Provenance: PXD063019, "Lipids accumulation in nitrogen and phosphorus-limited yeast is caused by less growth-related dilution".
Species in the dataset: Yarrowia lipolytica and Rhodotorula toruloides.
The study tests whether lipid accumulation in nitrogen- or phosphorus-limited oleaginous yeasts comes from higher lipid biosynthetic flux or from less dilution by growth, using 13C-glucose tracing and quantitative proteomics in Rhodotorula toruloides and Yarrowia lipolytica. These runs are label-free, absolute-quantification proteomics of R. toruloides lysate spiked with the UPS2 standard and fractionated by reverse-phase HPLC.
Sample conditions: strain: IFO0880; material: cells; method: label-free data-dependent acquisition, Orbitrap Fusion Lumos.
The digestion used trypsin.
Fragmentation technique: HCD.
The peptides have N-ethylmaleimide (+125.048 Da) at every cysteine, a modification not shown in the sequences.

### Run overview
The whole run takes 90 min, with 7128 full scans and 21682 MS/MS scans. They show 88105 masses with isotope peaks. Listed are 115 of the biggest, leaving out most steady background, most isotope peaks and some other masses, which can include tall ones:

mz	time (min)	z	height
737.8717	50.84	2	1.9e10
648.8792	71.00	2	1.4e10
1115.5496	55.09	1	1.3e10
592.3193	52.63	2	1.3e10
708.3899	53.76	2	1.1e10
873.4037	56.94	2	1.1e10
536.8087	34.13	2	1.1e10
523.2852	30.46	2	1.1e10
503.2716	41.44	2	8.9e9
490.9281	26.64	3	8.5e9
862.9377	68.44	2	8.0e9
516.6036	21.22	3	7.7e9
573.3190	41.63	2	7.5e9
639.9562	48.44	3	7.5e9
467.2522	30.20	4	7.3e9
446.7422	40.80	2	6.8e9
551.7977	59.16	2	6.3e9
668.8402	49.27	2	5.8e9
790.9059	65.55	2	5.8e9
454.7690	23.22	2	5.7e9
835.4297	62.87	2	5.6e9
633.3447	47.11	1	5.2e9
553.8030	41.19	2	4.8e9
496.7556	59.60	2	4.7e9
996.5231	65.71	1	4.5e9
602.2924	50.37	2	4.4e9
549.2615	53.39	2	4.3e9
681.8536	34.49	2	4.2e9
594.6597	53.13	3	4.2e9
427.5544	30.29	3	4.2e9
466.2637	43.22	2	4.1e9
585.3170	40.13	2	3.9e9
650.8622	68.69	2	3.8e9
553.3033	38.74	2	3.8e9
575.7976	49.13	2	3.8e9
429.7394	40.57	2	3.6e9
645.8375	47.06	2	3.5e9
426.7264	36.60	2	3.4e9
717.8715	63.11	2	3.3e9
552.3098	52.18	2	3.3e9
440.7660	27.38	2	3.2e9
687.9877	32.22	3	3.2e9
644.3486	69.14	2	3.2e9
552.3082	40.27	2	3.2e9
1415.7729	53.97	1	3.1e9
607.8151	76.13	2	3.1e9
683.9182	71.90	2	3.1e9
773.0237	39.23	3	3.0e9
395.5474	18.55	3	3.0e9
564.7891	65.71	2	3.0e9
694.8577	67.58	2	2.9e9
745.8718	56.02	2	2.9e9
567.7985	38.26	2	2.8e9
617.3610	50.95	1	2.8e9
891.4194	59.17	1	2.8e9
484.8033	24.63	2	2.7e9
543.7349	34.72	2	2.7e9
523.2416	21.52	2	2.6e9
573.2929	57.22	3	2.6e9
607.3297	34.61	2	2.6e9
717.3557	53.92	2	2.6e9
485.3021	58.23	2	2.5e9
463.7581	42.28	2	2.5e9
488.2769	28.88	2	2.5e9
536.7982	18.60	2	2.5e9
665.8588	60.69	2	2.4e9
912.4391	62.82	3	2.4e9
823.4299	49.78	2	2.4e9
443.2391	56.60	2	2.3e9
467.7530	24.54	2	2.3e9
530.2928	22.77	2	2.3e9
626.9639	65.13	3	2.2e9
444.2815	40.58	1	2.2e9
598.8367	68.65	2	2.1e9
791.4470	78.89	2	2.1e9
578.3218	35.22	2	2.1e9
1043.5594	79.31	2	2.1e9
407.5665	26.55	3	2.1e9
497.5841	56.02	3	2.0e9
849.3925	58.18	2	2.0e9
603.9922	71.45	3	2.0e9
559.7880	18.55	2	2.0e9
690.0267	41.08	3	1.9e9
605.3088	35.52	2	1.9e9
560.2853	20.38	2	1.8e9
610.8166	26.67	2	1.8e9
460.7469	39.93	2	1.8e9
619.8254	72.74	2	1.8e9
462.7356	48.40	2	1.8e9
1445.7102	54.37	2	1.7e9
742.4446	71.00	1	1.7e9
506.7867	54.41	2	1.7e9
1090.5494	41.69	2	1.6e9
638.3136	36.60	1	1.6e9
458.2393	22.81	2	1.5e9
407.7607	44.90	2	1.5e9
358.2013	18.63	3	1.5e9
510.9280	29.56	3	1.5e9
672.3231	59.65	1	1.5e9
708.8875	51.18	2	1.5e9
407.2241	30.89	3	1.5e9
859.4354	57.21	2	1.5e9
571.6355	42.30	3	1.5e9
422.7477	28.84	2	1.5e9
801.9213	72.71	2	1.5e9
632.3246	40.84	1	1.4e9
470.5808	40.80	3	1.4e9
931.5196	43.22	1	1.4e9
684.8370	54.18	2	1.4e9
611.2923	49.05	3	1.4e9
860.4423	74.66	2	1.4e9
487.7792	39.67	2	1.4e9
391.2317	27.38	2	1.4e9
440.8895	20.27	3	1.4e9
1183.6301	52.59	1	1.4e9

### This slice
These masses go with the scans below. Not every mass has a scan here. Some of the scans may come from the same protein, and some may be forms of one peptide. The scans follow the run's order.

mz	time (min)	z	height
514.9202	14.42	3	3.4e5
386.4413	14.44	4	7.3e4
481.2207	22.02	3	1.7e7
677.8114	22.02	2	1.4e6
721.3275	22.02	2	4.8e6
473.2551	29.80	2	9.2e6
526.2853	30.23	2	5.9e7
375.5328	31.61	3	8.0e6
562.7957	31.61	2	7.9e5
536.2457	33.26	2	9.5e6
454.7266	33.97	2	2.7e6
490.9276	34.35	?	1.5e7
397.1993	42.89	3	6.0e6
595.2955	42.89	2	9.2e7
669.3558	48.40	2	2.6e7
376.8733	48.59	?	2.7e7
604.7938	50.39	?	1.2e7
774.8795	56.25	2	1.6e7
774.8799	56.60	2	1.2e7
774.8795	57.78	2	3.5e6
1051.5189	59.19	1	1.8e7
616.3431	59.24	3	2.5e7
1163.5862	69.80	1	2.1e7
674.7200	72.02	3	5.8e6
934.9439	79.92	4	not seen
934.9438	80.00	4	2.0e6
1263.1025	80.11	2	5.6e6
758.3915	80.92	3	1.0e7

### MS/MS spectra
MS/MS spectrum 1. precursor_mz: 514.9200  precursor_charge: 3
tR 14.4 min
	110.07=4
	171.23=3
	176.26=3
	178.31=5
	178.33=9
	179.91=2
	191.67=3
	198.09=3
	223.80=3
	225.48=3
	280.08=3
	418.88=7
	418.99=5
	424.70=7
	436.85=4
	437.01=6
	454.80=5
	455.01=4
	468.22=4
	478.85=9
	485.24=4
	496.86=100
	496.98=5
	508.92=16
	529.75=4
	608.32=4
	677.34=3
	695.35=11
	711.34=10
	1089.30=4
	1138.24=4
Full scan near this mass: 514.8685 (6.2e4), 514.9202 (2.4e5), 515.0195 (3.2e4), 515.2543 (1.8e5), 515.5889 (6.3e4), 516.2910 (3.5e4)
Fragment annotation: 608.32 -> y5, 695.35 -> y6, 529.75 -> y9 2+, 485.24 -> b4, 711.34 -> b6, 424.70 -> b7 2+, 468.22 -> b8 2+, 677.34 -> y6-H2O, 508.92 -> p-H2O 3+, 110.07 -> H immonium
Hits:
#1 ARQEPEHSSFAQR: 0.90
Source protein: UAA transporter family-domain containing protein (AAT19DRAFT_10998, A0A2S9ZYP0)

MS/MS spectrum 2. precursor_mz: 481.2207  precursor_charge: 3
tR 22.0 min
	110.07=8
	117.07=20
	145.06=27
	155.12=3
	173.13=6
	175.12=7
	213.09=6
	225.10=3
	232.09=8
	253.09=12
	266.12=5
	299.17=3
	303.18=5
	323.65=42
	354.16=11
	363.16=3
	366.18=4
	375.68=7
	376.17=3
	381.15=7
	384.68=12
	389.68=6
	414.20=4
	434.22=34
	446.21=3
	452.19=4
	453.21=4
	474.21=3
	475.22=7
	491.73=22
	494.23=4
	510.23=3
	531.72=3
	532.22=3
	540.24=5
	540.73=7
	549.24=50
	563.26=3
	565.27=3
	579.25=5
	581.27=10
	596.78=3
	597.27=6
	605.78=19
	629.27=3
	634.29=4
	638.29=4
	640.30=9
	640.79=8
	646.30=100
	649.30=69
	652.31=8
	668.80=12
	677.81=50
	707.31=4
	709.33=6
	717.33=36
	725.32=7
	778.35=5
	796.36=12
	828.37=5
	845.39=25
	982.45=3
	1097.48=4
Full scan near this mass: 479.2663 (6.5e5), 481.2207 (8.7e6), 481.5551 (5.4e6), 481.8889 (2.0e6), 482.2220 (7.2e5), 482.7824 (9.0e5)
Fragment annotation: 175.12 -> y1, 303.18 -> y2, 434.22 -> y3, 549.24 -> y4, 646.30 -> y5, 323.65 -> y5 2+, 717.33 -> y6, 845.39 -> y7, 982.45 -> y8, 491.73 -> y8 2+, 1097.48 -> y9, 605.78 -> y10 2+, 649.30 -> y11 2+, 677.81 -> y12 2+, 145.06 -> b2, 232.09 -> b3, 597.27 -> b6, 725.32 -> b7, 363.16 -> b7 2+, 796.36 -> b8, 532.22 -> y4-NH3, 629.27 -> y5-NH3, 828.37 -> y7-NH3, 414.20 -> y7-H2O 2+, 540.24 -> y9-H2O 2+, 540.73 -> y9-NH3 2+, 596.78 -> y10-H2O 2+, 640.30 -> y11-H2O 2+, 640.79 -> y11-NH3 2+, 668.80 -> y12-H2O 2+, 579.25 -> b6-H2O, 707.31 -> b7-H2O, 354.16 -> b7-H2O 2+, 778.35 -> b8-H2O, 389.68 -> b8-H2O 2+, 117.07 -> a2, 475.22 -> p-H2O 3+, 213.09 -> PD internal, 225.10 -> DH-CO internal, 253.09 -> DH internal, 266.12 -> HQ internal, 366.18 -> IDH internal, 381.15 -> DHQ internal, 452.19 -> DHQA internal, 453.21 -> SIDH internal, 494.23 -> IDHQ internal, 110.07 -> H immonium
Hits:
#1 SGSIDHQAPDMQR: 0.99
Source protein: Uncharacterized protein (FGENESH: predicted gene_7.223, A0A0K3CH97)

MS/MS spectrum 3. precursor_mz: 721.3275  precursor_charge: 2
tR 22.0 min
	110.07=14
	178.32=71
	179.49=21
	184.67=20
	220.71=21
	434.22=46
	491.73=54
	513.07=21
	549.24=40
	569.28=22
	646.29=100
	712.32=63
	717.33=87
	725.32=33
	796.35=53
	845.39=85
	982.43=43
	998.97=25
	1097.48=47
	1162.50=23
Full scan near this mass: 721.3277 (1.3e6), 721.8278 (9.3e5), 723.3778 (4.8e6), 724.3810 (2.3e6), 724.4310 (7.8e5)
The same neutral mass as scan 2, in a different charge state and at about the same time. Shared peaks include scan 2's b8, y3, y4, y5, y6, y7, y8 2+ and y9.
Fragment annotation: 434.22 -> y3, 549.24 -> y4, 646.29 -> y5, 717.33 -> y6, 845.39 -> y7, 491.73 -> y8 2+, 1097.48 -> y9, 725.32 -> b7, 796.35 -> b8, 712.32 -> p-H2O 2+, 110.07 -> H immonium
Hits:
#1 SGSIDHQAPDMQR: 0.99
Source protein: Uncharacterized protein (FGENESH: predicted gene_7.223, A0A0K3CH97)

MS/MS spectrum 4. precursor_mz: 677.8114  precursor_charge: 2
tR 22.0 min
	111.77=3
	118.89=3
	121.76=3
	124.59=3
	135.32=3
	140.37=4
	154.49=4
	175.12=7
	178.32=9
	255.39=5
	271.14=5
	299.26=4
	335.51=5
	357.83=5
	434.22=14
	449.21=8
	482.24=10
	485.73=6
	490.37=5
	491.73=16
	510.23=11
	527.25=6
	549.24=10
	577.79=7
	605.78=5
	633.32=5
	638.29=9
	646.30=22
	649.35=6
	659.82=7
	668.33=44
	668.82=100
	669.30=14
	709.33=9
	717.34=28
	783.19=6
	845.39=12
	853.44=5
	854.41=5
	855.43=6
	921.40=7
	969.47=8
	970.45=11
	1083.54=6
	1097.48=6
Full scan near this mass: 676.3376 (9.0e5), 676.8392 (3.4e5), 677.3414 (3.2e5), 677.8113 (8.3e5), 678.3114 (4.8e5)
Compared with scan 2, this peptide measures about 87.03 Da lighter. The two peak together, so the shorter may have broken off the longer in the ion source. Recurring here: that scan's y3, y4, y5, y6, y7, y8 2+, y9 and y10 2+. Shifted by that mass: scan 2's b6 to 510.23 (b5 here), b7 to 638.29 (b6 here), b8 to 709.33 (b7 here).
Fragment annotation: 175.12 -> y1, 434.22 -> y3, 549.24 -> y4, 646.30 -> y5, 717.34 -> y6, 845.39 -> y7, 491.73 -> y8 2+, 1097.48 -> y9, 605.78 -> y10 2+, 510.23 -> b5, 638.29 -> b6, 709.33 -> b7, 921.40 -> b9, 482.24 -> a5, 669.30 -> p-NH3 2+
Hits:
#1 GSIDHQAPDMQR: 0.99
Source protein: Uncharacterized protein (FGENESH: predicted gene_7.223, A0A0K3CH97)

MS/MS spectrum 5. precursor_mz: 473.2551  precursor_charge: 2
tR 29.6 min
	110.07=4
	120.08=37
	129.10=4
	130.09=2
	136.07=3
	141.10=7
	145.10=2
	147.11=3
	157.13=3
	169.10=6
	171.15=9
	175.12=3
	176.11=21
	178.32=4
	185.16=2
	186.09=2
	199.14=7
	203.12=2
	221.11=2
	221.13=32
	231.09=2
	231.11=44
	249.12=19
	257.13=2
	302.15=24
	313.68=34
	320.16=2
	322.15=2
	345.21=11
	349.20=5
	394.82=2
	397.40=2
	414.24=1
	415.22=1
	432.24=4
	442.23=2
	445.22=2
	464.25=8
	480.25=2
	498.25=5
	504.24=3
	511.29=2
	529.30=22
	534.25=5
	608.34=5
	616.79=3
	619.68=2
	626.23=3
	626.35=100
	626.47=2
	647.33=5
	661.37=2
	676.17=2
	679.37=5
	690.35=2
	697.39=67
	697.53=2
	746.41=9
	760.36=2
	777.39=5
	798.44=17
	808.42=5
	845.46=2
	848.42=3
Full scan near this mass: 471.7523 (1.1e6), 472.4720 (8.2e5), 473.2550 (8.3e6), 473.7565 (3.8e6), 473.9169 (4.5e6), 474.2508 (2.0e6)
Fragment annotation: 147.11 -> y1, 345.21 -> y3, 432.24 -> y4, 529.30 -> y5, 626.35 -> y6, 313.68 -> y6 2+, 697.39 -> y7, 349.20 -> y7 2+, 798.44 -> y8, 249.12 -> b2, 320.16 -> b3, 129.10 -> y1-H2O, 130.09 -> y1-NH3, 415.22 -> y4-NH3, 511.29 -> y5-H2O, 608.34 -> y6-H2O, 679.37 -> y7-H2O, 231.11 -> b2-H2O, 302.15 -> b3-H2O, 221.13 -> a2, 464.25 -> p-H2O 2+, 141.10 -> AP-CO internal, 169.10 -> AP internal, 480.25 -> PPSPT internal, 120.08 -> F immonium
Hits:
#1 FTAPPSPTK: 0.99
Source protein: Uncharacterized protein (FGENESH: predicted gene_2.336, A0A0K3CDS5)

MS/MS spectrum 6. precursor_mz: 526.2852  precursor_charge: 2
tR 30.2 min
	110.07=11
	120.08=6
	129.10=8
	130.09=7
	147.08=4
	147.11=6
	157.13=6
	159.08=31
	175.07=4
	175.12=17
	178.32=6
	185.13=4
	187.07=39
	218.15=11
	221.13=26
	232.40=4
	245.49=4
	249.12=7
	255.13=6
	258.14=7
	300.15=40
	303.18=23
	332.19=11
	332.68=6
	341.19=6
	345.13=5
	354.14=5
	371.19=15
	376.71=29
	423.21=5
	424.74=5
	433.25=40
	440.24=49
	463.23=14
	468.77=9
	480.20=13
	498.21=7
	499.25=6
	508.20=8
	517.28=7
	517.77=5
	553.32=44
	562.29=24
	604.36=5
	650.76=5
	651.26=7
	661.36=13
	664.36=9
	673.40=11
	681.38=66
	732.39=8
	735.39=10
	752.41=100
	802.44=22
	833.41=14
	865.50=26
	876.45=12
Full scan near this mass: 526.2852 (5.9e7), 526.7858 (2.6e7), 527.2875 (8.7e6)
Fragment annotation: 175.12 -> y1, 303.18 -> y2, 440.24 -> y3, 553.32 -> y4, 681.38 -> y5, 341.19 -> y5 2+, 752.41 -> y6, 376.71 -> y6 2+, 865.50 -> y7, 433.25 -> y7 2+, 468.77 -> y8 2+, 187.07 -> b2, 300.15 -> b3, 371.19 -> b4, 499.25 -> b5, 423.21 -> y3-NH3, 664.36 -> y5-NH3, 332.68 -> y5-NH3 2+, 735.39 -> y6-NH3, 424.74 -> y7-NH3 2+, 159.08 -> a2, 517.28 -> p-H2O 2+, 517.77 -> p-NH3 2+, 157.13 -> AL-CO internal, 185.13 -> AL internal, 110.07 -> H immonium
Hits:
#1 DALAQLHQR: 0.99
Source protein: Proteophosphoglycan 5 (AAT19DRAFT_13999, A0A2T0AAE3)

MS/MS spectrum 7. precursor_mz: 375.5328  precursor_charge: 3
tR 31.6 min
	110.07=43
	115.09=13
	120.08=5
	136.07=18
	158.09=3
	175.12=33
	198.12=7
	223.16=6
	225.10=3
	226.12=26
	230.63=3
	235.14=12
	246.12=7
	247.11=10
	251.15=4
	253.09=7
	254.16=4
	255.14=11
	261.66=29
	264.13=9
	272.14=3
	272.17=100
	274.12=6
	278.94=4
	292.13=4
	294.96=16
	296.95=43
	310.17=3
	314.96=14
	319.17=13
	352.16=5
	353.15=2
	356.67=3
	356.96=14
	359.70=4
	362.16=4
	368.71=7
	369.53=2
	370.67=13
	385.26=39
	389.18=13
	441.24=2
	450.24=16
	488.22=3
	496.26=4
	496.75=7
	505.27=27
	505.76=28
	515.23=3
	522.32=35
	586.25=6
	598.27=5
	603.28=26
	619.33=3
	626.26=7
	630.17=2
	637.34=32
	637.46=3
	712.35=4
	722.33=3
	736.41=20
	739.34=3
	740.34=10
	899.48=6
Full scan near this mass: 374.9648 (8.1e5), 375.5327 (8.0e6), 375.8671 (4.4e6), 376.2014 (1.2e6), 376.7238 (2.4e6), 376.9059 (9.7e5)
Fragment annotation: 175.12 -> y1, 272.17 -> y2, 385.26 -> y3, 522.32 -> y4, 261.66 -> y4 2+, 637.34 -> y5, 319.17 -> y5 2+, 736.41 -> y6, 368.71 -> y6 2+, 899.48 -> y7, 450.24 -> y7 2+, 226.12 -> b2, 389.18 -> b3, 603.28 -> b5, 740.34 -> b6, 370.67 -> b6 2+, 158.09 -> y1-NH3, 254.16 -> y2-H2O, 255.14 -> y2-NH3, 619.33 -> y5-H2O, 310.17 -> y5-H2O 2+, 359.70 -> y6-H2O 2+, 441.24 -> y7-H2O 2+, 505.27 -> y8-H2O 2+, 505.76 -> y8-NH3 2+, 586.25 -> b5-NH3, 722.33 -> b6-H2O, 362.16 -> b6-NH3 2+, 198.12 -> a2, 712.35 -> a6, 369.53 -> p-H2O 3+, 223.16 -> HI-CO internal, 225.10 -> DH-CO internal, 251.15 -> HI internal, 253.09 -> DH internal, 264.13 -> QY-CO internal, 292.13 -> QY internal, 352.16 -> VDH internal, 515.23 -> YVDH internal, 110.07 -> H immonium, 136.07 -> Y immonium
Hits:
#1 PQYVDHIPR: 0.99
Source protein: Translation initiation factor RLI1 (Rt10032_c04g2133, A0A511KDU7)

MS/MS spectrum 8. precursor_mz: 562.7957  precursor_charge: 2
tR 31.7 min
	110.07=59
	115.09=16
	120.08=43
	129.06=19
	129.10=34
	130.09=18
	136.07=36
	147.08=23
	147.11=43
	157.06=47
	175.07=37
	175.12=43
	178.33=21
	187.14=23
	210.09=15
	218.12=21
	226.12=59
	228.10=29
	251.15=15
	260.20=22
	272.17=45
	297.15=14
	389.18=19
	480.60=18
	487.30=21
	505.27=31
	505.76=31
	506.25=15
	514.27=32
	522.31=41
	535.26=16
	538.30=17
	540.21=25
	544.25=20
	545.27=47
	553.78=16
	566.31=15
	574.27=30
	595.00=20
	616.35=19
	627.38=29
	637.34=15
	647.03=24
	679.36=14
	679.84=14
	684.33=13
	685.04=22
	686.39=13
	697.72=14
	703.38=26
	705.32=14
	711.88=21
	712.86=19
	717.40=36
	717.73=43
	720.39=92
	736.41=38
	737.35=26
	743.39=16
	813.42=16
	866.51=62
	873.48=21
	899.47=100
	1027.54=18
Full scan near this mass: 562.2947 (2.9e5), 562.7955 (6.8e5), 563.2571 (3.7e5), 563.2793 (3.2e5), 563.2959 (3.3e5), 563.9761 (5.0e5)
Same neutral mass as scan 7, at another charge and at about the same time. The peaks in common include scan 7's b2, b3, y1, y2, y4, y5, y6 and y7.
Fragment annotation: 175.12 -> y1, 272.17 -> y2, 522.31 -> y4, 637.34 -> y5, 736.41 -> y6, 899.47 -> y7, 1027.54 -> y8, 514.27 -> y8 2+, 226.12 -> b2, 389.18 -> b3, 505.27 -> y8-H2O 2+, 505.76 -> y8-NH3 2+, 553.78 -> p-H2O 2+, 110.07 -> H immonium, 136.07 -> Y immonium
Hits:
#1 PQYVDHIPR: 0.99
Source protein: Translation initiation factor RLI1 (Rt10032_c04g2133, A0A511KDU7)

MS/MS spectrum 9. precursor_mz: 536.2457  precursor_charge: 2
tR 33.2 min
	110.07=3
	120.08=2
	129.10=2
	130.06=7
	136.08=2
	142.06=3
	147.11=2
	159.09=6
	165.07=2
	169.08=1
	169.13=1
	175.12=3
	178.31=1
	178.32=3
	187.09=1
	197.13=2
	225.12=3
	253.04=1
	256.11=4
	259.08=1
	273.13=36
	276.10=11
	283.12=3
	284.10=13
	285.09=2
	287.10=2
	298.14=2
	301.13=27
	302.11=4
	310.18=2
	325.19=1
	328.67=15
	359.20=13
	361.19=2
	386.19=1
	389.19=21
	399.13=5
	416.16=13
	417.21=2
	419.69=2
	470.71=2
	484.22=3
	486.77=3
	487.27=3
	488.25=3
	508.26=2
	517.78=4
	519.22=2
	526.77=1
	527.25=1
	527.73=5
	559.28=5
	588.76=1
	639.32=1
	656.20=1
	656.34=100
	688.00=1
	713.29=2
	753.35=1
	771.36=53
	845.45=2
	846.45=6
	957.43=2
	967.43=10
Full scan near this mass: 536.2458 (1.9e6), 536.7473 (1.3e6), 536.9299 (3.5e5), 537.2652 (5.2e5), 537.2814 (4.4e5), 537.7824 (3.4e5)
Fragment annotation: 175.12 -> y1, 359.20 -> y3, 488.25 -> y4, 559.28 -> y5, 656.34 -> y6, 328.67 -> y6 2+, 771.36 -> y7, 386.19 -> y7 2+, 957.43 -> y8, 301.13 -> b2, 416.16 -> b3, 713.29 -> b6, 753.35 -> y7-H2O, 470.71 -> y8-NH3 2+, 283.12 -> b2-H2O, 284.10 -> b2-NH3, 399.13 -> b3-NH3, 273.13 -> a2, 527.73 -> p-NH3 2+, 298.14 -> PAE internal, 302.11 -> WD internal, 159.09 -> W immonium
Hits:
#1 NWDPAEPSR: 0.99
Source protein: Cystathionine gamma-synthase (AAT19DRAFT_16725, A0A2T0A462)

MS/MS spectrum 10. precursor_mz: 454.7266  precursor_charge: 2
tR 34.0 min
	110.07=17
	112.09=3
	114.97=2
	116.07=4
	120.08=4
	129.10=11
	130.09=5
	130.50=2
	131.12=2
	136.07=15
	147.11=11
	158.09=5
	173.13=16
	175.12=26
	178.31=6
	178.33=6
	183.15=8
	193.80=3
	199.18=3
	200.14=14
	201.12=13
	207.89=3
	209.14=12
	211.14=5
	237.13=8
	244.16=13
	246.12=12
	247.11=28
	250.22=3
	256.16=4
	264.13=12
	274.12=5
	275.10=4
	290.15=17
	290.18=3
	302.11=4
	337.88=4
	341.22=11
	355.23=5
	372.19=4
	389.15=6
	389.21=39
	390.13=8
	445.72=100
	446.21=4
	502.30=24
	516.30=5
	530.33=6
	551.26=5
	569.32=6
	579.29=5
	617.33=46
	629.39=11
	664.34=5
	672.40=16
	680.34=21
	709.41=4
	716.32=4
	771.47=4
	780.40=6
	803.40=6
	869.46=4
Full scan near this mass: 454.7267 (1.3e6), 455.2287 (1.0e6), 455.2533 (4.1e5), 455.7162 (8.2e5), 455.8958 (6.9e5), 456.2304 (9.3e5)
Fragment annotation: 175.12 -> y1, 290.15 -> y2, 389.21 -> y3, 502.30 -> y4, 617.33 -> y5, 780.40 -> y6, 158.09 -> y1-NH3, 372.19 -> y3-NH3, 274.12 -> b2-H2O, 275.10 -> b2-NH3, 390.13 -> b3-NH3, 716.32 -> b6-H2O, 264.13 -> a2, 445.72 -> p-H2O 2+, 446.21 -> p-NH3 2+, 112.09 -> R-NH3 immonium, 136.07 -> Y immonium
Hits:
#1 QYDLVDR: 0.98
Source protein: Proteophosphoglycan 5 (AAT19DRAFT_13999, A0A2T0AAE3)

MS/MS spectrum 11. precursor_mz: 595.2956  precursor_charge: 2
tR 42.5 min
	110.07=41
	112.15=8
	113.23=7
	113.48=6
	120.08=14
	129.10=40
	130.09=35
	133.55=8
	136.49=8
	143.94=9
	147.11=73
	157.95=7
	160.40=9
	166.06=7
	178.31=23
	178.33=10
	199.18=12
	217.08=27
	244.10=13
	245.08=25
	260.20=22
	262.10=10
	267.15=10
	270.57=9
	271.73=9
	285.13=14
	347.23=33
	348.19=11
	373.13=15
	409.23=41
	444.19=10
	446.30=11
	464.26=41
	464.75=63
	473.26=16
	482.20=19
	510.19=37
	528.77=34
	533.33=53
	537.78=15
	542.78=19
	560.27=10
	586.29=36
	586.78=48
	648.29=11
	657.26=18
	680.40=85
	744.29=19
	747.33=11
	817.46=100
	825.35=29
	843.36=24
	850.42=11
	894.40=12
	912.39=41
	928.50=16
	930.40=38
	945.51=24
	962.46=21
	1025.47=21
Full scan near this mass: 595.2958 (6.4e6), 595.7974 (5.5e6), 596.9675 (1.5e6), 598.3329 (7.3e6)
Fragment annotation: 147.11 -> y1, 260.20 -> y2, 347.23 -> y3, 446.30 -> y4, 533.33 -> y5, 680.40 -> y6, 817.46 -> y7, 409.23 -> y7 2+, 945.51 -> y8, 473.26 -> y8 2+, 537.78 -> y9 2+, 245.08 -> b2, 373.13 -> b3, 510.19 -> b4, 657.26 -> b5, 744.29 -> b6, 843.36 -> b7, 930.40 -> b8, 129.10 -> y1-H2O, 130.09 -> y1-NH3, 928.50 -> y8-NH3, 464.26 -> y8-H2O 2+, 464.75 -> y8-NH3 2+, 528.77 -> y9-H2O 2+, 825.35 -> b7-H2O, 912.39 -> b8-H2O, 1025.47 -> b9-H2O, 217.08 -> a2, 482.20 -> a4, 586.29 -> p-H2O 2+, 586.78 -> p-NH3 2+, 285.13 -> HF internal, 110.07 -> H immonium, 120.08 -> F immonium
Hits:
#1 DEQHFSVSLK: 0.99
Source protein: Translation initiation factor RLI1 (Rt10032_c04g2133, A0A511KDU7)

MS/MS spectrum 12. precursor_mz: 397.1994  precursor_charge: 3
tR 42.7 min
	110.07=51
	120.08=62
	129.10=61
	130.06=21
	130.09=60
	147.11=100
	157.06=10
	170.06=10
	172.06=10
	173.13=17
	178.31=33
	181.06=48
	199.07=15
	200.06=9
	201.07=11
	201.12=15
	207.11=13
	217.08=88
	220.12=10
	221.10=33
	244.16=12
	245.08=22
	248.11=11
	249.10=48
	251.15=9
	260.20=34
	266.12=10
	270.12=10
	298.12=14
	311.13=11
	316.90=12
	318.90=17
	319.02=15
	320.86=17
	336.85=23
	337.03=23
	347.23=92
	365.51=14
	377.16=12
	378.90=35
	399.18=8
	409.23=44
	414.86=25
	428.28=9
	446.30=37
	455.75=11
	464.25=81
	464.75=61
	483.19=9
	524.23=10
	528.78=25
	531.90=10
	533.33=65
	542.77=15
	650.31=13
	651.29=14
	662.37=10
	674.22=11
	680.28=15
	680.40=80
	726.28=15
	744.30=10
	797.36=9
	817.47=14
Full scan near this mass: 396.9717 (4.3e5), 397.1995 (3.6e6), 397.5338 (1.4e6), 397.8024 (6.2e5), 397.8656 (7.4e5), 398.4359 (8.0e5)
The same neutral mass as scan 11, at another charge and at about the same time. Recurring here: scan 11's y1, y2, y3, y4, y5, y6, y7 and y7 2+.
Fragment annotation: 147.11 -> y1, 260.20 -> y2, 347.23 -> y3, 446.30 -> y4, 533.33 -> y5, 680.40 -> y6, 817.47 -> y7, 409.23 -> y7 2+, 245.08 -> b2, 744.30 -> b6, 129.10 -> y1-H2O, 130.09 -> y1-NH3, 428.28 -> y4-H2O, 464.25 -> y8-H2O 2+, 464.75 -> y8-NH3 2+, 528.78 -> y9-H2O 2+, 726.28 -> b6-H2O, 217.08 -> a2, 173.13 -> SL-CO internal, 201.12 -> SL internal, 266.12 -> QH internal, 110.07 -> H immonium, 120.08 -> F immonium
Hits:
#1 DEQHFSVSLK: 0.99
Source protein: Translation initiation factor RLI1 (Rt10032_c04g2133, A0A511KDU7)

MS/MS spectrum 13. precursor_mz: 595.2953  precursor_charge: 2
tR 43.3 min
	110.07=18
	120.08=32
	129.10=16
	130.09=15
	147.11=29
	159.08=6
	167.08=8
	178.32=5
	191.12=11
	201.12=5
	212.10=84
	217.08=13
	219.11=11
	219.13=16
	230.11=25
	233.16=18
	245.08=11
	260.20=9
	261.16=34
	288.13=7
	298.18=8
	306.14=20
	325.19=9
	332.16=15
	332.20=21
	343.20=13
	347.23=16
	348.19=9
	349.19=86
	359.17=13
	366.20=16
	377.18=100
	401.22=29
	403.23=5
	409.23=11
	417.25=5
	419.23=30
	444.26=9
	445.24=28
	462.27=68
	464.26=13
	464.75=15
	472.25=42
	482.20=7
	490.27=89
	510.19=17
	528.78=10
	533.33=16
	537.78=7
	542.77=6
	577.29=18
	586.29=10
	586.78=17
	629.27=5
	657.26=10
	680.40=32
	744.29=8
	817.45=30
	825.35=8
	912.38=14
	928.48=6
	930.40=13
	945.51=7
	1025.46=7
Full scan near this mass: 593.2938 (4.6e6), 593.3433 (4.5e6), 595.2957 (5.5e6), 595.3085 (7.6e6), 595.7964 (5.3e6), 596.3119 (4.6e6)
The same neutral mass as scan 12, at another charge. The peaks in common include that scan's b6, y1, y2, y3, y5, y6, y7 and y7 2+.
Fragment annotation: 147.11 -> y1, 260.20 -> y2, 347.23 -> y3, 533.33 -> y5, 680.40 -> y6, 817.45 -> y7, 409.23 -> y7 2+, 945.51 -> y8, 537.78 -> y9 2+, 245.08 -> b2, 510.19 -> b4, 657.26 -> b5, 744.29 -> b6, 930.40 -> b8, 129.10 -> y1-H2O, 130.09 -> y1-NH3, 928.48 -> y8-NH3, 464.26 -> y8-H2O 2+, 464.75 -> y8-NH3 2+, 528.78 -> y9-H2O 2+, 825.35 -> b7-H2O, 912.38 -> b8-H2O, 1025.46 -> b9-H2O, 217.08 -> a2, 482.20 -> a4, 629.27 -> a5, 586.29 -> p-H2O 2+, 586.78 -> p-NH3 2+, 110.07 -> H immonium, 120.08 -> F immonium
Hits:
#1 DEQHFSVSLK: 0.99
Source protein: Translation initiation factor RLI1 (Rt10032_c04g2133, A0A511KDU7)

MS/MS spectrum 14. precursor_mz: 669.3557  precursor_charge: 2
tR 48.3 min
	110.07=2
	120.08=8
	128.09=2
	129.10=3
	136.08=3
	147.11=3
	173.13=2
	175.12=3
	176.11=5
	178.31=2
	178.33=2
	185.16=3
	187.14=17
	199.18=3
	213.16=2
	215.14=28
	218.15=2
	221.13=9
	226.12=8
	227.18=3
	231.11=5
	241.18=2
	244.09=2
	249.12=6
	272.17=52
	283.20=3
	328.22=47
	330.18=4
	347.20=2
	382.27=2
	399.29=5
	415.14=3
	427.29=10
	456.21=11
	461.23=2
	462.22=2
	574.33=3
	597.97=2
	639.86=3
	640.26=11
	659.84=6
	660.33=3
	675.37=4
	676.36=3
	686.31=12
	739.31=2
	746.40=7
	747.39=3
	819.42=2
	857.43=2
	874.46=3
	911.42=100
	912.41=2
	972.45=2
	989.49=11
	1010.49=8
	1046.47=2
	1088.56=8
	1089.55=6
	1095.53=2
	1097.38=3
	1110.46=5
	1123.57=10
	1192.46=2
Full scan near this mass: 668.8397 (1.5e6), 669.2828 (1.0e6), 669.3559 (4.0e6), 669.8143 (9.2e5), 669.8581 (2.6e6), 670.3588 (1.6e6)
Fragment annotation: 175.12 -> y1, 272.17 -> y2, 686.31 -> y6, 911.42 -> y8, 456.21 -> y8 2+, 1010.49 -> y9, 1123.57 -> y10, 215.14 -> b2, 328.22 -> b3, 427.29 -> b4, 187.14 -> a2, 399.29 -> a4, 185.16 -> LV-CO internal, 199.18 -> IL-CO internal, 213.16 -> LV internal, 226.12 -> PQ internal, 227.18 -> IL internal, 415.14 -> PSDD internal, 640.26 -> PQPSDD internal
Hits:
#1 TILVPQPSDDPR: 0.99
Source protein: MFS transporter (FGENESH: predicted gene_5.511, A0A0K3CEZ7)

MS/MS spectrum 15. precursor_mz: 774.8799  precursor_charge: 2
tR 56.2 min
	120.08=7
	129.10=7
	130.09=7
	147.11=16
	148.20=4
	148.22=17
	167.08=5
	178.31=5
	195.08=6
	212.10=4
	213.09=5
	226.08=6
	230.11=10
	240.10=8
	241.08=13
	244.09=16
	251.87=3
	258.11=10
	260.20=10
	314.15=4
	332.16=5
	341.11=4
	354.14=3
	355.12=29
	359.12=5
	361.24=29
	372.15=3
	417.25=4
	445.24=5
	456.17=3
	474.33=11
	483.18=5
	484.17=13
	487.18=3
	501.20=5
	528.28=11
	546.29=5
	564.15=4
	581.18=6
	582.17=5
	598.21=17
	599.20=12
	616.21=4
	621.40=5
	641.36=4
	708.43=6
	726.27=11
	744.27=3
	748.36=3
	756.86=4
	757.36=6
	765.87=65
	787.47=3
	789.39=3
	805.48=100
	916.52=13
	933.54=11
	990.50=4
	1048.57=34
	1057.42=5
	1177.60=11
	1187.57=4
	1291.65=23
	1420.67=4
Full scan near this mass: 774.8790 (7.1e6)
Fragment annotation: 147.11 -> y1, 260.20 -> y2, 361.24 -> y3, 474.33 -> y4, 621.40 -> y5, 708.43 -> y6, 805.48 -> y7, 933.54 -> y8, 1048.57 -> y9, 1177.60 -> y10, 1291.65 -> y11, 1420.67 -> y12, 258.11 -> b2, 372.15 -> b3, 501.20 -> b4, 616.21 -> b5, 744.27 -> b6, 129.10 -> y1-H2O, 130.09 -> y1-NH3, 787.47 -> y7-H2O, 916.52 -> y8-NH3, 240.10 -> b2-H2O, 241.08 -> b2-NH3, 354.14 -> b3-H2O, 355.12 -> b3-NH3, 483.18 -> b4-H2O, 484.17 -> b4-NH3, 598.21 -> b5-H2O, 599.20 -> b5-NH3, 726.27 -> b6-H2O, 1057.42 -> b9-H2O, 230.11 -> a2, 765.87 -> p-H2O 2+, 244.09 -> Q(+0.98)N internal, 314.15 -> PSF-H2O internal, 332.16 -> PSF internal, 341.11 -> NED-H2O internal, 359.12 -> NED internal, 445.24 -> PSFI internal, 546.29 -> PSFIT internal, 120.08 -> F immonium
Hits:
#1 QQ(+0.98)NEDQPSFITIK: 0.95
#2 Q(+0.98)QNEDQPSFITIK: 0.05
The site of the modification is ambiguous.
Source protein: Eukaryotic translation initiation factor 3 subunit D (FGENESH: predicted gene_5.16, A0A0K3CDI2)

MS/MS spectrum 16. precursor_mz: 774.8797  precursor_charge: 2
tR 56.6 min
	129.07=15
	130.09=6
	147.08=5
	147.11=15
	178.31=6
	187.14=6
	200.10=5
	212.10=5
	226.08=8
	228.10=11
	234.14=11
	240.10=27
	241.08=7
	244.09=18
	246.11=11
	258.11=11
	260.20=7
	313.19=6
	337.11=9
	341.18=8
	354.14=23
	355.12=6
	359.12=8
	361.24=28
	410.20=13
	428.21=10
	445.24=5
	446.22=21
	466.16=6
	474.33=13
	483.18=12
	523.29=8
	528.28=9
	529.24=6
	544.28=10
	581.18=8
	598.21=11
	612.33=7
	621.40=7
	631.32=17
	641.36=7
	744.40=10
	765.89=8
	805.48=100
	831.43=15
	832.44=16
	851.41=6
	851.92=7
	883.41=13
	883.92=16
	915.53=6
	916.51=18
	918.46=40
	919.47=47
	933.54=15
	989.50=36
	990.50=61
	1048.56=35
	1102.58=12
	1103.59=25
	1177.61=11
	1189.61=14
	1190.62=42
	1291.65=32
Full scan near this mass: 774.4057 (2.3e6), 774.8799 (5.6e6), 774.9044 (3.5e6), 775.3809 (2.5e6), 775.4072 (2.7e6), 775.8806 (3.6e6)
The same precursor as scan 15 and at about the same time. A modification may sit on another residue here, which would move the fragments between the two sites. Recurring here: scan 15's y3, y4, y5, y7, y8, y9, y10 and y11.
Fragment annotation: 147.11 -> y1, 260.20 -> y2, 361.24 -> y3, 474.33 -> y4, 621.40 -> y5, 805.48 -> y7, 933.54 -> y8, 1048.56 -> y9, 1177.61 -> y10, 1291.65 -> y11, 258.11 -> b2, 130.09 -> y1-NH3, 915.53 -> y8-H2O, 916.51 -> y8-NH3, 240.10 -> b2-H2O, 241.08 -> b2-NH3, 354.14 -> b3-H2O, 355.12 -> b3-NH3, 483.18 -> b4-H2O, 598.21 -> b5-H2O, 359.12 -> NED internal, 445.24 -> PSFI internal
Hits:
#1 Q(+0.98)QNEDQPSFITIK: 0.70
#2 QQ(+0.98)NEDQPSFITIK: 0.25
The site of the modification is ambiguous.
Source protein: Eukaryotic translation initiation factor 3 subunit D (FGENESH: predicted gene_5.16, A0A0K3CDI2)

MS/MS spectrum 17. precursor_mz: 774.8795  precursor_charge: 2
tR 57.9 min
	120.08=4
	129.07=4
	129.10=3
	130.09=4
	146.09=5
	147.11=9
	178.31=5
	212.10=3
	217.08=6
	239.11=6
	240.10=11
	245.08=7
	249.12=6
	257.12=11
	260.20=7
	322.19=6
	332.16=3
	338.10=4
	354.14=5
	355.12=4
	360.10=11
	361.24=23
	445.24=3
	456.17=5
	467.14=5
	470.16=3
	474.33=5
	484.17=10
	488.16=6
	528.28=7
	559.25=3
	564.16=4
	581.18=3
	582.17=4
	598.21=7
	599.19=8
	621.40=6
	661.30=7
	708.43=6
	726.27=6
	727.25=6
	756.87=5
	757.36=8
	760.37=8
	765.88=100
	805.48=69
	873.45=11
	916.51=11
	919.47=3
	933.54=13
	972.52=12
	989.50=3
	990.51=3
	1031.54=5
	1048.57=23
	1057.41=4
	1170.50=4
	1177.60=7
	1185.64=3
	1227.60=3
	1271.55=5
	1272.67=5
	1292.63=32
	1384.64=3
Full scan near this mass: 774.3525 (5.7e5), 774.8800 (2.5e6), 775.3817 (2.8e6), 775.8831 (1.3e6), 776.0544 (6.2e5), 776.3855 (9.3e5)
Same precursor as scan 15, but 2 min later. A modification may sit on another residue here, which would move the fragments between the two sites. Recurring here: that scan's y3, y4, y5, y6, y7, y8, y9 and y10.
Fragment annotation: 147.11 -> y1, 260.20 -> y2, 361.24 -> y3, 474.33 -> y4, 621.40 -> y5, 708.43 -> y6, 805.48 -> y7, 933.54 -> y8, 1048.57 -> y9, 1177.60 -> y10, 1292.63 -> y11, 257.12 -> b2, 129.10 -> y1-H2O, 130.09 -> y1-NH3, 916.51 -> y8-NH3, 1031.54 -> y9-NH3, 239.11 -> b2-H2O, 240.10 -> b2-NH3, 354.14 -> b3-H2O, 355.12 -> b3-NH3, 484.17 -> b4-NH3, 598.21 -> b5-H2O, 599.19 -> b5-NH3, 726.27 -> b6-H2O, 727.25 -> b6-NH3, 1057.41 -> b9-H2O, 1170.50 -> b10-H2O, 1271.55 -> b11-H2O, 1384.64 -> b12-H2O, 765.88 -> p-H2O 2+, 217.08 -> N(+0.98)E-CO internal, 245.08 -> N(+0.98)E internal, 332.16 -> PSF internal, 360.10 -> N(+0.98)ED internal, 445.24 -> PSFI internal, 488.16 -> QN(+0.98)ED internal, 120.08 -> F immonium
Hits:
#1 QQN(+0.98)EDQPSFITIK: 0.99
Source protein: Eukaryotic translation initiation factor 3 subunit D (FGENESH: predicted gene_5.16, A0A0K3CDI2)

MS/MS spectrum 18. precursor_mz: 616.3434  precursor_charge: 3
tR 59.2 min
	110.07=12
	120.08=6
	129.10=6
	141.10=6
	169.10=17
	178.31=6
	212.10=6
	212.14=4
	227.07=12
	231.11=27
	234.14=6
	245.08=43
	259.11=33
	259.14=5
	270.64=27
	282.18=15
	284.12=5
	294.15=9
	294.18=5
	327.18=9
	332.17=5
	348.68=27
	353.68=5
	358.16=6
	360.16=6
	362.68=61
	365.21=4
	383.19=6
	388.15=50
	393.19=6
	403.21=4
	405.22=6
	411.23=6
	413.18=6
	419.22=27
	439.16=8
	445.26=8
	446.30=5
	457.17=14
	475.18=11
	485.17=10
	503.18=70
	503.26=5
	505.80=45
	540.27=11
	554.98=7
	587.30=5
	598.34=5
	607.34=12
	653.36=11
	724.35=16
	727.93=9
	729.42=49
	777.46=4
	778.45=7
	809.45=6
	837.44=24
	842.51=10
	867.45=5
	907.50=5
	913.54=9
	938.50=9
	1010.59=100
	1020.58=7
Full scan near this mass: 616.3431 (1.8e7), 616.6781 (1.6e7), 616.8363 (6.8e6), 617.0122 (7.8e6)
Fragment annotation: 234.14 -> y2, 446.30 -> y4, 729.42 -> y7, 365.21 -> y7 2+, 842.51 -> y8, 913.54 -> y9, 1010.59 -> y10, 505.80 -> y10 2+, 727.93 -> y14 2+, 554.98 -> y16 3+, 393.19 -> b4, 587.30 -> b6, 724.35 -> b7, 362.68 -> b7 2+, 837.44 -> b8, 419.22 -> b8 2+, 503.26 -> b10 2+, 129.10 -> y1-H2O, 353.68 -> b7-H2O 2+, 809.45 -> a8, 141.10 -> AP-CO internal, 169.10 -> AP internal, 282.18 -> IPA internal, 284.12 -> PAD internal, 332.17 -> PPH internal, 383.19 -> PADV internal, 403.21 -> PHAP internal, 445.26 -> PPHI internal, 110.07 -> H immonium
Hits:
#1 SPHAPPHIPALPADVLSK: 0.99
Source protein: Uncharacterized protein (FGENESH: predicted gene_2.336, A0A0K3CDS5)

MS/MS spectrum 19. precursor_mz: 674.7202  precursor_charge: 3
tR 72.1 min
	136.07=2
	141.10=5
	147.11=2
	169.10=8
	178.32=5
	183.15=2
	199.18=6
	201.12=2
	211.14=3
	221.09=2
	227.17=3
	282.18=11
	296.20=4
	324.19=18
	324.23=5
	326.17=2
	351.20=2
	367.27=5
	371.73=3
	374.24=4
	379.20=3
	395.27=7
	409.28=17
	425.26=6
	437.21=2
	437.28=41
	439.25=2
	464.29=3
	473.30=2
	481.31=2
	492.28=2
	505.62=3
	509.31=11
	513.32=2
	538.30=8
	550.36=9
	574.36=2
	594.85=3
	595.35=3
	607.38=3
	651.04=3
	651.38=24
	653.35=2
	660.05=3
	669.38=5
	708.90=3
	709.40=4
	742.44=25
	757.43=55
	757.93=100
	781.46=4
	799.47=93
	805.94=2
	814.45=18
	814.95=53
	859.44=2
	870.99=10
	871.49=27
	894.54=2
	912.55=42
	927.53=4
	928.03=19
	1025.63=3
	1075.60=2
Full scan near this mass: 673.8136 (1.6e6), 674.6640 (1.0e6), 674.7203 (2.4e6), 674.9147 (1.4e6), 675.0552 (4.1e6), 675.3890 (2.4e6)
Fragment annotation: 425.26 -> y8 2+, 1075.60 -> y10, 538.30 -> y10 2+, 594.85 -> y11 2+, 651.38 -> y12 2+, 708.90 -> y13 2+, 757.43 -> y14 2+, 814.45 -> y15 2+, 870.99 -> y16 2+, 927.53 -> y17 2+, 651.04 -> y18 3+, 169.10 -> b2, 282.18 -> b3, 395.27 -> b4, 509.31 -> b5, 805.94 -> y15-NH3 2+, 492.28 -> b5-NH3, 141.10 -> a2, 367.27 -> a4, 481.31 -> a5, 324.23 -> PLL internal, 326.17 -> PDI internal, 439.25 -> PDIL internal, 595.35 -> y11 2+ 13C, 709.40 -> y13 2+ 13C, 757.93 -> y14 2+ 13C
Hits:
#1 APLLNPDILPEAPPRPVGR: 0.99
Source protein: Uncharacterized protein (FGENESH: predicted gene_16.13, A0A0K3CUZ8)

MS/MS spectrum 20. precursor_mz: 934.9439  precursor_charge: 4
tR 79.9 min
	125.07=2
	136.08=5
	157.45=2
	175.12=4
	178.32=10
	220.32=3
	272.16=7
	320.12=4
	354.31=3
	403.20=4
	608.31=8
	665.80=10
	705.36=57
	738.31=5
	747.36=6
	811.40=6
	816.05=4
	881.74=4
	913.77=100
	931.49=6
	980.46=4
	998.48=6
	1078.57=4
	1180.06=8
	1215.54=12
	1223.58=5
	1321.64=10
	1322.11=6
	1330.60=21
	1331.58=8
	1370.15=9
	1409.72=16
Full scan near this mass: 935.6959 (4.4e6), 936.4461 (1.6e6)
Fragment annotation: 175.12 -> y1, 747.36 -> y7, 931.49 -> y9, 1078.57 -> y10, 608.31 -> y11 2+, 1409.72 -> y13, 705.36 -> y13 2+, 811.40 -> y15 2+, 1180.06 -> y22 2+, 1223.58 -> y23 2+, 816.05 -> y23 3+, 1321.64 -> y25 2+, 1370.15 -> y26 2+, 913.77 -> y26 3+, 272.16 -> b3, 403.20 -> b4, 998.48 -> b9, 980.46 -> b9-H2O, 320.12 -> FDG internal, 136.08 -> Y immonium
Hits:
#1 LASMLFDGYPPVSPDSTHAEPDPPHFAIGGSEELR: 0.90
Source protein: Proteophosphoglycan ppg4 (AAT19DRAFT_11230, A0A2S9ZXL9)

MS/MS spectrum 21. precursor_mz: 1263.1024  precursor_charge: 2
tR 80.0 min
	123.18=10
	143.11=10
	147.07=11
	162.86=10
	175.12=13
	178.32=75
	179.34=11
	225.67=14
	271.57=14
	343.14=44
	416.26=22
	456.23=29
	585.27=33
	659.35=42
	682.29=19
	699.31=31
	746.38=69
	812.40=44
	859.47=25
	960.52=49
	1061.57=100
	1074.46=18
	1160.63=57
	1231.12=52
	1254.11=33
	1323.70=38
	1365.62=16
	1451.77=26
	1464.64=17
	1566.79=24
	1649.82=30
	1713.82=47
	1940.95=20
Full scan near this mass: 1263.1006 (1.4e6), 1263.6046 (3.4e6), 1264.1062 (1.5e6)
Fragment annotation: 175.12 -> y1, 416.26 -> y3, 659.35 -> y6, 746.38 -> y7, 859.47 -> y8, 960.52 -> y9, 1061.57 -> y10, 1160.63 -> y11, 1323.70 -> y12, 1451.77 -> y13, 1566.79 -> y14, 1713.82 -> y15, 1940.95 -> y17, 343.14 -> b3, 456.23 -> b4, 585.27 -> b5, 699.31 -> b6, 812.40 -> b7, 1074.46 -> b9, 1464.64 -> b12, 1649.82 -> y15-CH4SO, 682.29 -> b6-NH3, 1231.12 -> p-CH4SO 2+, 1254.11 -> p-H2O 2+
Hits:
#1 PMNLENIM(+15.99)DQYVTTLSGGELQR: 0.99
Source protein: Translation initiation factor RLI1 (Rt10032_c04g2133, A0A511KDU7)

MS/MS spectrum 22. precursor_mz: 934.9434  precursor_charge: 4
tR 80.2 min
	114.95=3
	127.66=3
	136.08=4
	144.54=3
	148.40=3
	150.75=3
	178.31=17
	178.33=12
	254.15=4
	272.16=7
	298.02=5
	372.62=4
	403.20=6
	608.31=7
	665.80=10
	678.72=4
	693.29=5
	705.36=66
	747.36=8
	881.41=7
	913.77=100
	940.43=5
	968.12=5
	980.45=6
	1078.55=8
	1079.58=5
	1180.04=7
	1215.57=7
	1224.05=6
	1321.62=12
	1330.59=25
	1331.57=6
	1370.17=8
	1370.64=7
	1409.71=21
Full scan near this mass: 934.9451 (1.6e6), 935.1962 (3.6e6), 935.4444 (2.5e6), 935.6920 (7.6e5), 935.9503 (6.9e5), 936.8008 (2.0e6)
The same precursor as scan 20 and at about the same time. Shared peaks include that scan's y7, y10, y11 2+, y13, y13 2+, y22 2+, y25 2+ and y26 3+.
Fragment annotation: 747.36 -> y7, 1078.55 -> y10, 608.31 -> y11 2+, 1409.71 -> y13, 705.36 -> y13 2+, 1180.04 -> y22 2+, 1321.62 -> y25 2+, 881.41 -> y25 3+, 913.77 -> y26 3+, 968.12 -> y27 3+, 272.16 -> b3, 403.20 -> b4, 254.15 -> b3-H2O, 980.45 -> b9-H2O, 136.08 -> Y immonium
Hits:
#1 LASMLFDGYPPVSPDSTHAEPDPPHFAIGGSEELR: 0.90
Source protein: Proteophosphoglycan ppg4 (AAT19DRAFT_11230, A0A2S9ZXL9)

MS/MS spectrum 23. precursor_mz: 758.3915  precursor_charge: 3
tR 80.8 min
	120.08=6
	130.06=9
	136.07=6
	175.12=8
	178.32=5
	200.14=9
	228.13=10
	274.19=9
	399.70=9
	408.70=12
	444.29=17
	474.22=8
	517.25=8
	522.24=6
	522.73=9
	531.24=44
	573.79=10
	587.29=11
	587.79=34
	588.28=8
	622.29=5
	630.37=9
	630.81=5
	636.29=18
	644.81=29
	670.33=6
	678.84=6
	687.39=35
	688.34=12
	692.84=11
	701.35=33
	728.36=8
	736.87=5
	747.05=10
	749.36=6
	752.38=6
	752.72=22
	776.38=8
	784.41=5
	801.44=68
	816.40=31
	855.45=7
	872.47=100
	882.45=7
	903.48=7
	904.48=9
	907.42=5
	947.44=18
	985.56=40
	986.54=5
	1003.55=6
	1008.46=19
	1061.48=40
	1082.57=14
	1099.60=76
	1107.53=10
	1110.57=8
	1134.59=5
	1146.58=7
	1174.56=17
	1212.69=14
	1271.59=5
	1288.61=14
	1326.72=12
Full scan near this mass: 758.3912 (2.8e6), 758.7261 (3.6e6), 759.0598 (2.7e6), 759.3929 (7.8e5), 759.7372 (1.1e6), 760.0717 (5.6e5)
Fragment annotation: 175.12 -> y1, 274.19 -> y2, 444.29 -> y4, 630.37 -> y5, 687.39 -> y6, 801.44 -> y7, 872.47 -> y8, 985.56 -> y9, 1099.60 -> y10, 1212.69 -> y11, 1326.72 -> y12, 587.29 -> b5, 688.34 -> b6, 816.40 -> b7, 408.70 -> b7 2+, 947.44 -> b8, 474.22 -> b8 2+, 1061.48 -> b9, 531.24 -> b9 2+, 1174.56 -> b10, 587.79 -> b10 2+, 1288.61 -> b11, 644.81 -> b11 2+, 701.35 -> b12 2+, 736.87 -> b13 2+, 784.41 -> y7-NH3, 855.45 -> y8-NH3, 1082.57 -> y10-NH3, 670.33 -> b6-H2O, 399.70 -> b7-H2O 2+, 522.24 -> b9-H2O 2+, 522.73 -> b9-NH3 2+, 1271.59 -> b11-NH3, 636.29 -> b11-NH3 2+, 692.84 -> b12-NH3 2+, 728.36 -> b13-NH3 2+, 752.38 -> p-H2O 3+, 752.72 -> p-NH3 3+, 200.14 -> NI-CO internal, 228.13 -> NI internal, 120.08 -> F immonium
Hits:
#1 PRDFATQMNINLANGWGIVR: 0.99
Source protein: Eukaryotic translation initiation factor 3 subunit D (FGENESH: predicted gene_5.16, A0A0K3CDI2)

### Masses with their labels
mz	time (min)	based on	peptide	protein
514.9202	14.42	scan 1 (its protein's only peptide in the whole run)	ARQEPEHSSFAQR	UAA transporter family-domain containing protein (A0A2S9ZYP0) (rests on one peptide)
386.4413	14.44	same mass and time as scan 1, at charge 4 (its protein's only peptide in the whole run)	ARQEPEHSSFAQR	UAA transporter family-domain containing protein (A0A2S9ZYP0) (rests on one peptide)
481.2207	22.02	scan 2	SGSIDHQAPDMQR	Uncharacterized protein (A0A0K3CH97)
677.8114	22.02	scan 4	GSIDHQAPDMQR	Uncharacterized protein (A0A0K3CH97)
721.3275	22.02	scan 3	SGSIDHQAPDMQR	Uncharacterized protein (A0A0K3CH97)
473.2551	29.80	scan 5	FTAPPSPTK	Uncharacterized protein (A0A0K3CDS5)
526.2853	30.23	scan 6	DALAQLHQR	Proteophosphoglycan 5 (A0A2T0AAE3)
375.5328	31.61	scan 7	PQYVDHIPR	Translation initiation factor RLI1 (A0A511KDU7)
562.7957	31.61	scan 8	PQYVDHIPR	Translation initiation factor RLI1 (A0A511KDU7)
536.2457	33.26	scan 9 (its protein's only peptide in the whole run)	NWDPAEPSR	Cystathionine gamma-synthase (A0A2T0A462) (rests on one peptide)
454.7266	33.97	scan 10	QYDLVDR	Proteophosphoglycan 5 (A0A2T0AAE3)
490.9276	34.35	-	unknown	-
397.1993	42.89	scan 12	DEQHFSVSLK	Translation initiation factor RLI1 (A0A511KDU7)
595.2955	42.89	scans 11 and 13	DEQHFSVSLK	Translation initiation factor RLI1 (A0A511KDU7)
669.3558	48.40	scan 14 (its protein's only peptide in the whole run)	TILVPQPSDDPR	MFS transporter (A0A0K3CEZ7) (rests on one peptide)
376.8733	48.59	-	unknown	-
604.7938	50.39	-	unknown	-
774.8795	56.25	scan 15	QQ(+0.98)NEDQPSFITIK (site uncertain)	Eukaryotic translation initiation factor 3 subunit D (A0A0K3CDI2)
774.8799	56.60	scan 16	Q(+0.98)QNEDQPSFITIK (site uncertain)	Eukaryotic translation initiation factor 3 subunit D (A0A0K3CDI2)
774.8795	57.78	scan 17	QQN(+0.98)EDQPSFITIK	Eukaryotic translation initiation factor 3 subunit D (A0A0K3CDI2)
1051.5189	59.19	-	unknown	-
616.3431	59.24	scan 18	SPHAPPHIPALPADVLSK	Uncharacterized protein (A0A0K3CDS5)
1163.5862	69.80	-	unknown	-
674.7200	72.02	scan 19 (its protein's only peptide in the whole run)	APLLNPDILPEAPPRPVGR	Uncharacterized protein (A0A0K3CUZ8) (rests on one peptide)
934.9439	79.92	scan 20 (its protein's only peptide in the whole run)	LASMLFDGYPPVSPDSTHAEPDPPHFAIGGSEELR	Proteophosphoglycan ppg4 (A0A2S9ZXL9) (rests on one peptide)
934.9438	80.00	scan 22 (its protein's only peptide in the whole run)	LASMLFDGYPPVSPDSTHAEPDPPHFAIGGSEELR	Proteophosphoglycan ppg4 (A0A2S9ZXL9) (rests on one peptide)
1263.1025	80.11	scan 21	PMNLENIM(+15.99)DQYVTTLSGGELQR	Translation initiation factor RLI1 (A0A511KDU7)
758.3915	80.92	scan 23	PRDFATQMNINLANGWGIVR	Eukaryotic translation initiation factor 3 subunit D (A0A0K3CDI2)

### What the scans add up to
- Scans 2, 3 and 4: 2 peptides of Uncharacterized protein (FGENESH: predicted gene_7.223, A0A0K3CH97). These scans cover residues 356-368 of its 642 residues.
- Scans 5 and 18: 2 peptides of Uncharacterized protein (FGENESH: predicted gene_2.336, A0A0K3CDS5). These scans cover residues 73-90 and 421-429 of its 570 residues.
- Scans 6 and 10: 2 peptides of Proteophosphoglycan 5 (AAT19DRAFT_13999, A0A2T0AAE3). These scans cover residues 317-325 and 1194-1200 of its 1388 residues.
- Scans 7, 8, 11, 12, 13 and 21: 3 peptides of Translation initiation factor RLI1 (Rt10032_c04g2133, A0A511KDU7). These scans cover residues 170-178, 405-414 and 450-471 of its 627 residues.
- Scans 15, 16, 17 and 23: 2 peptides of Eukaryotic translation initiation factor 3 subunit D (FGENESH: predicted gene_5.16, A0A0K3CDI2). These scans cover residues 434-446 and 528-547 of its 605 residues.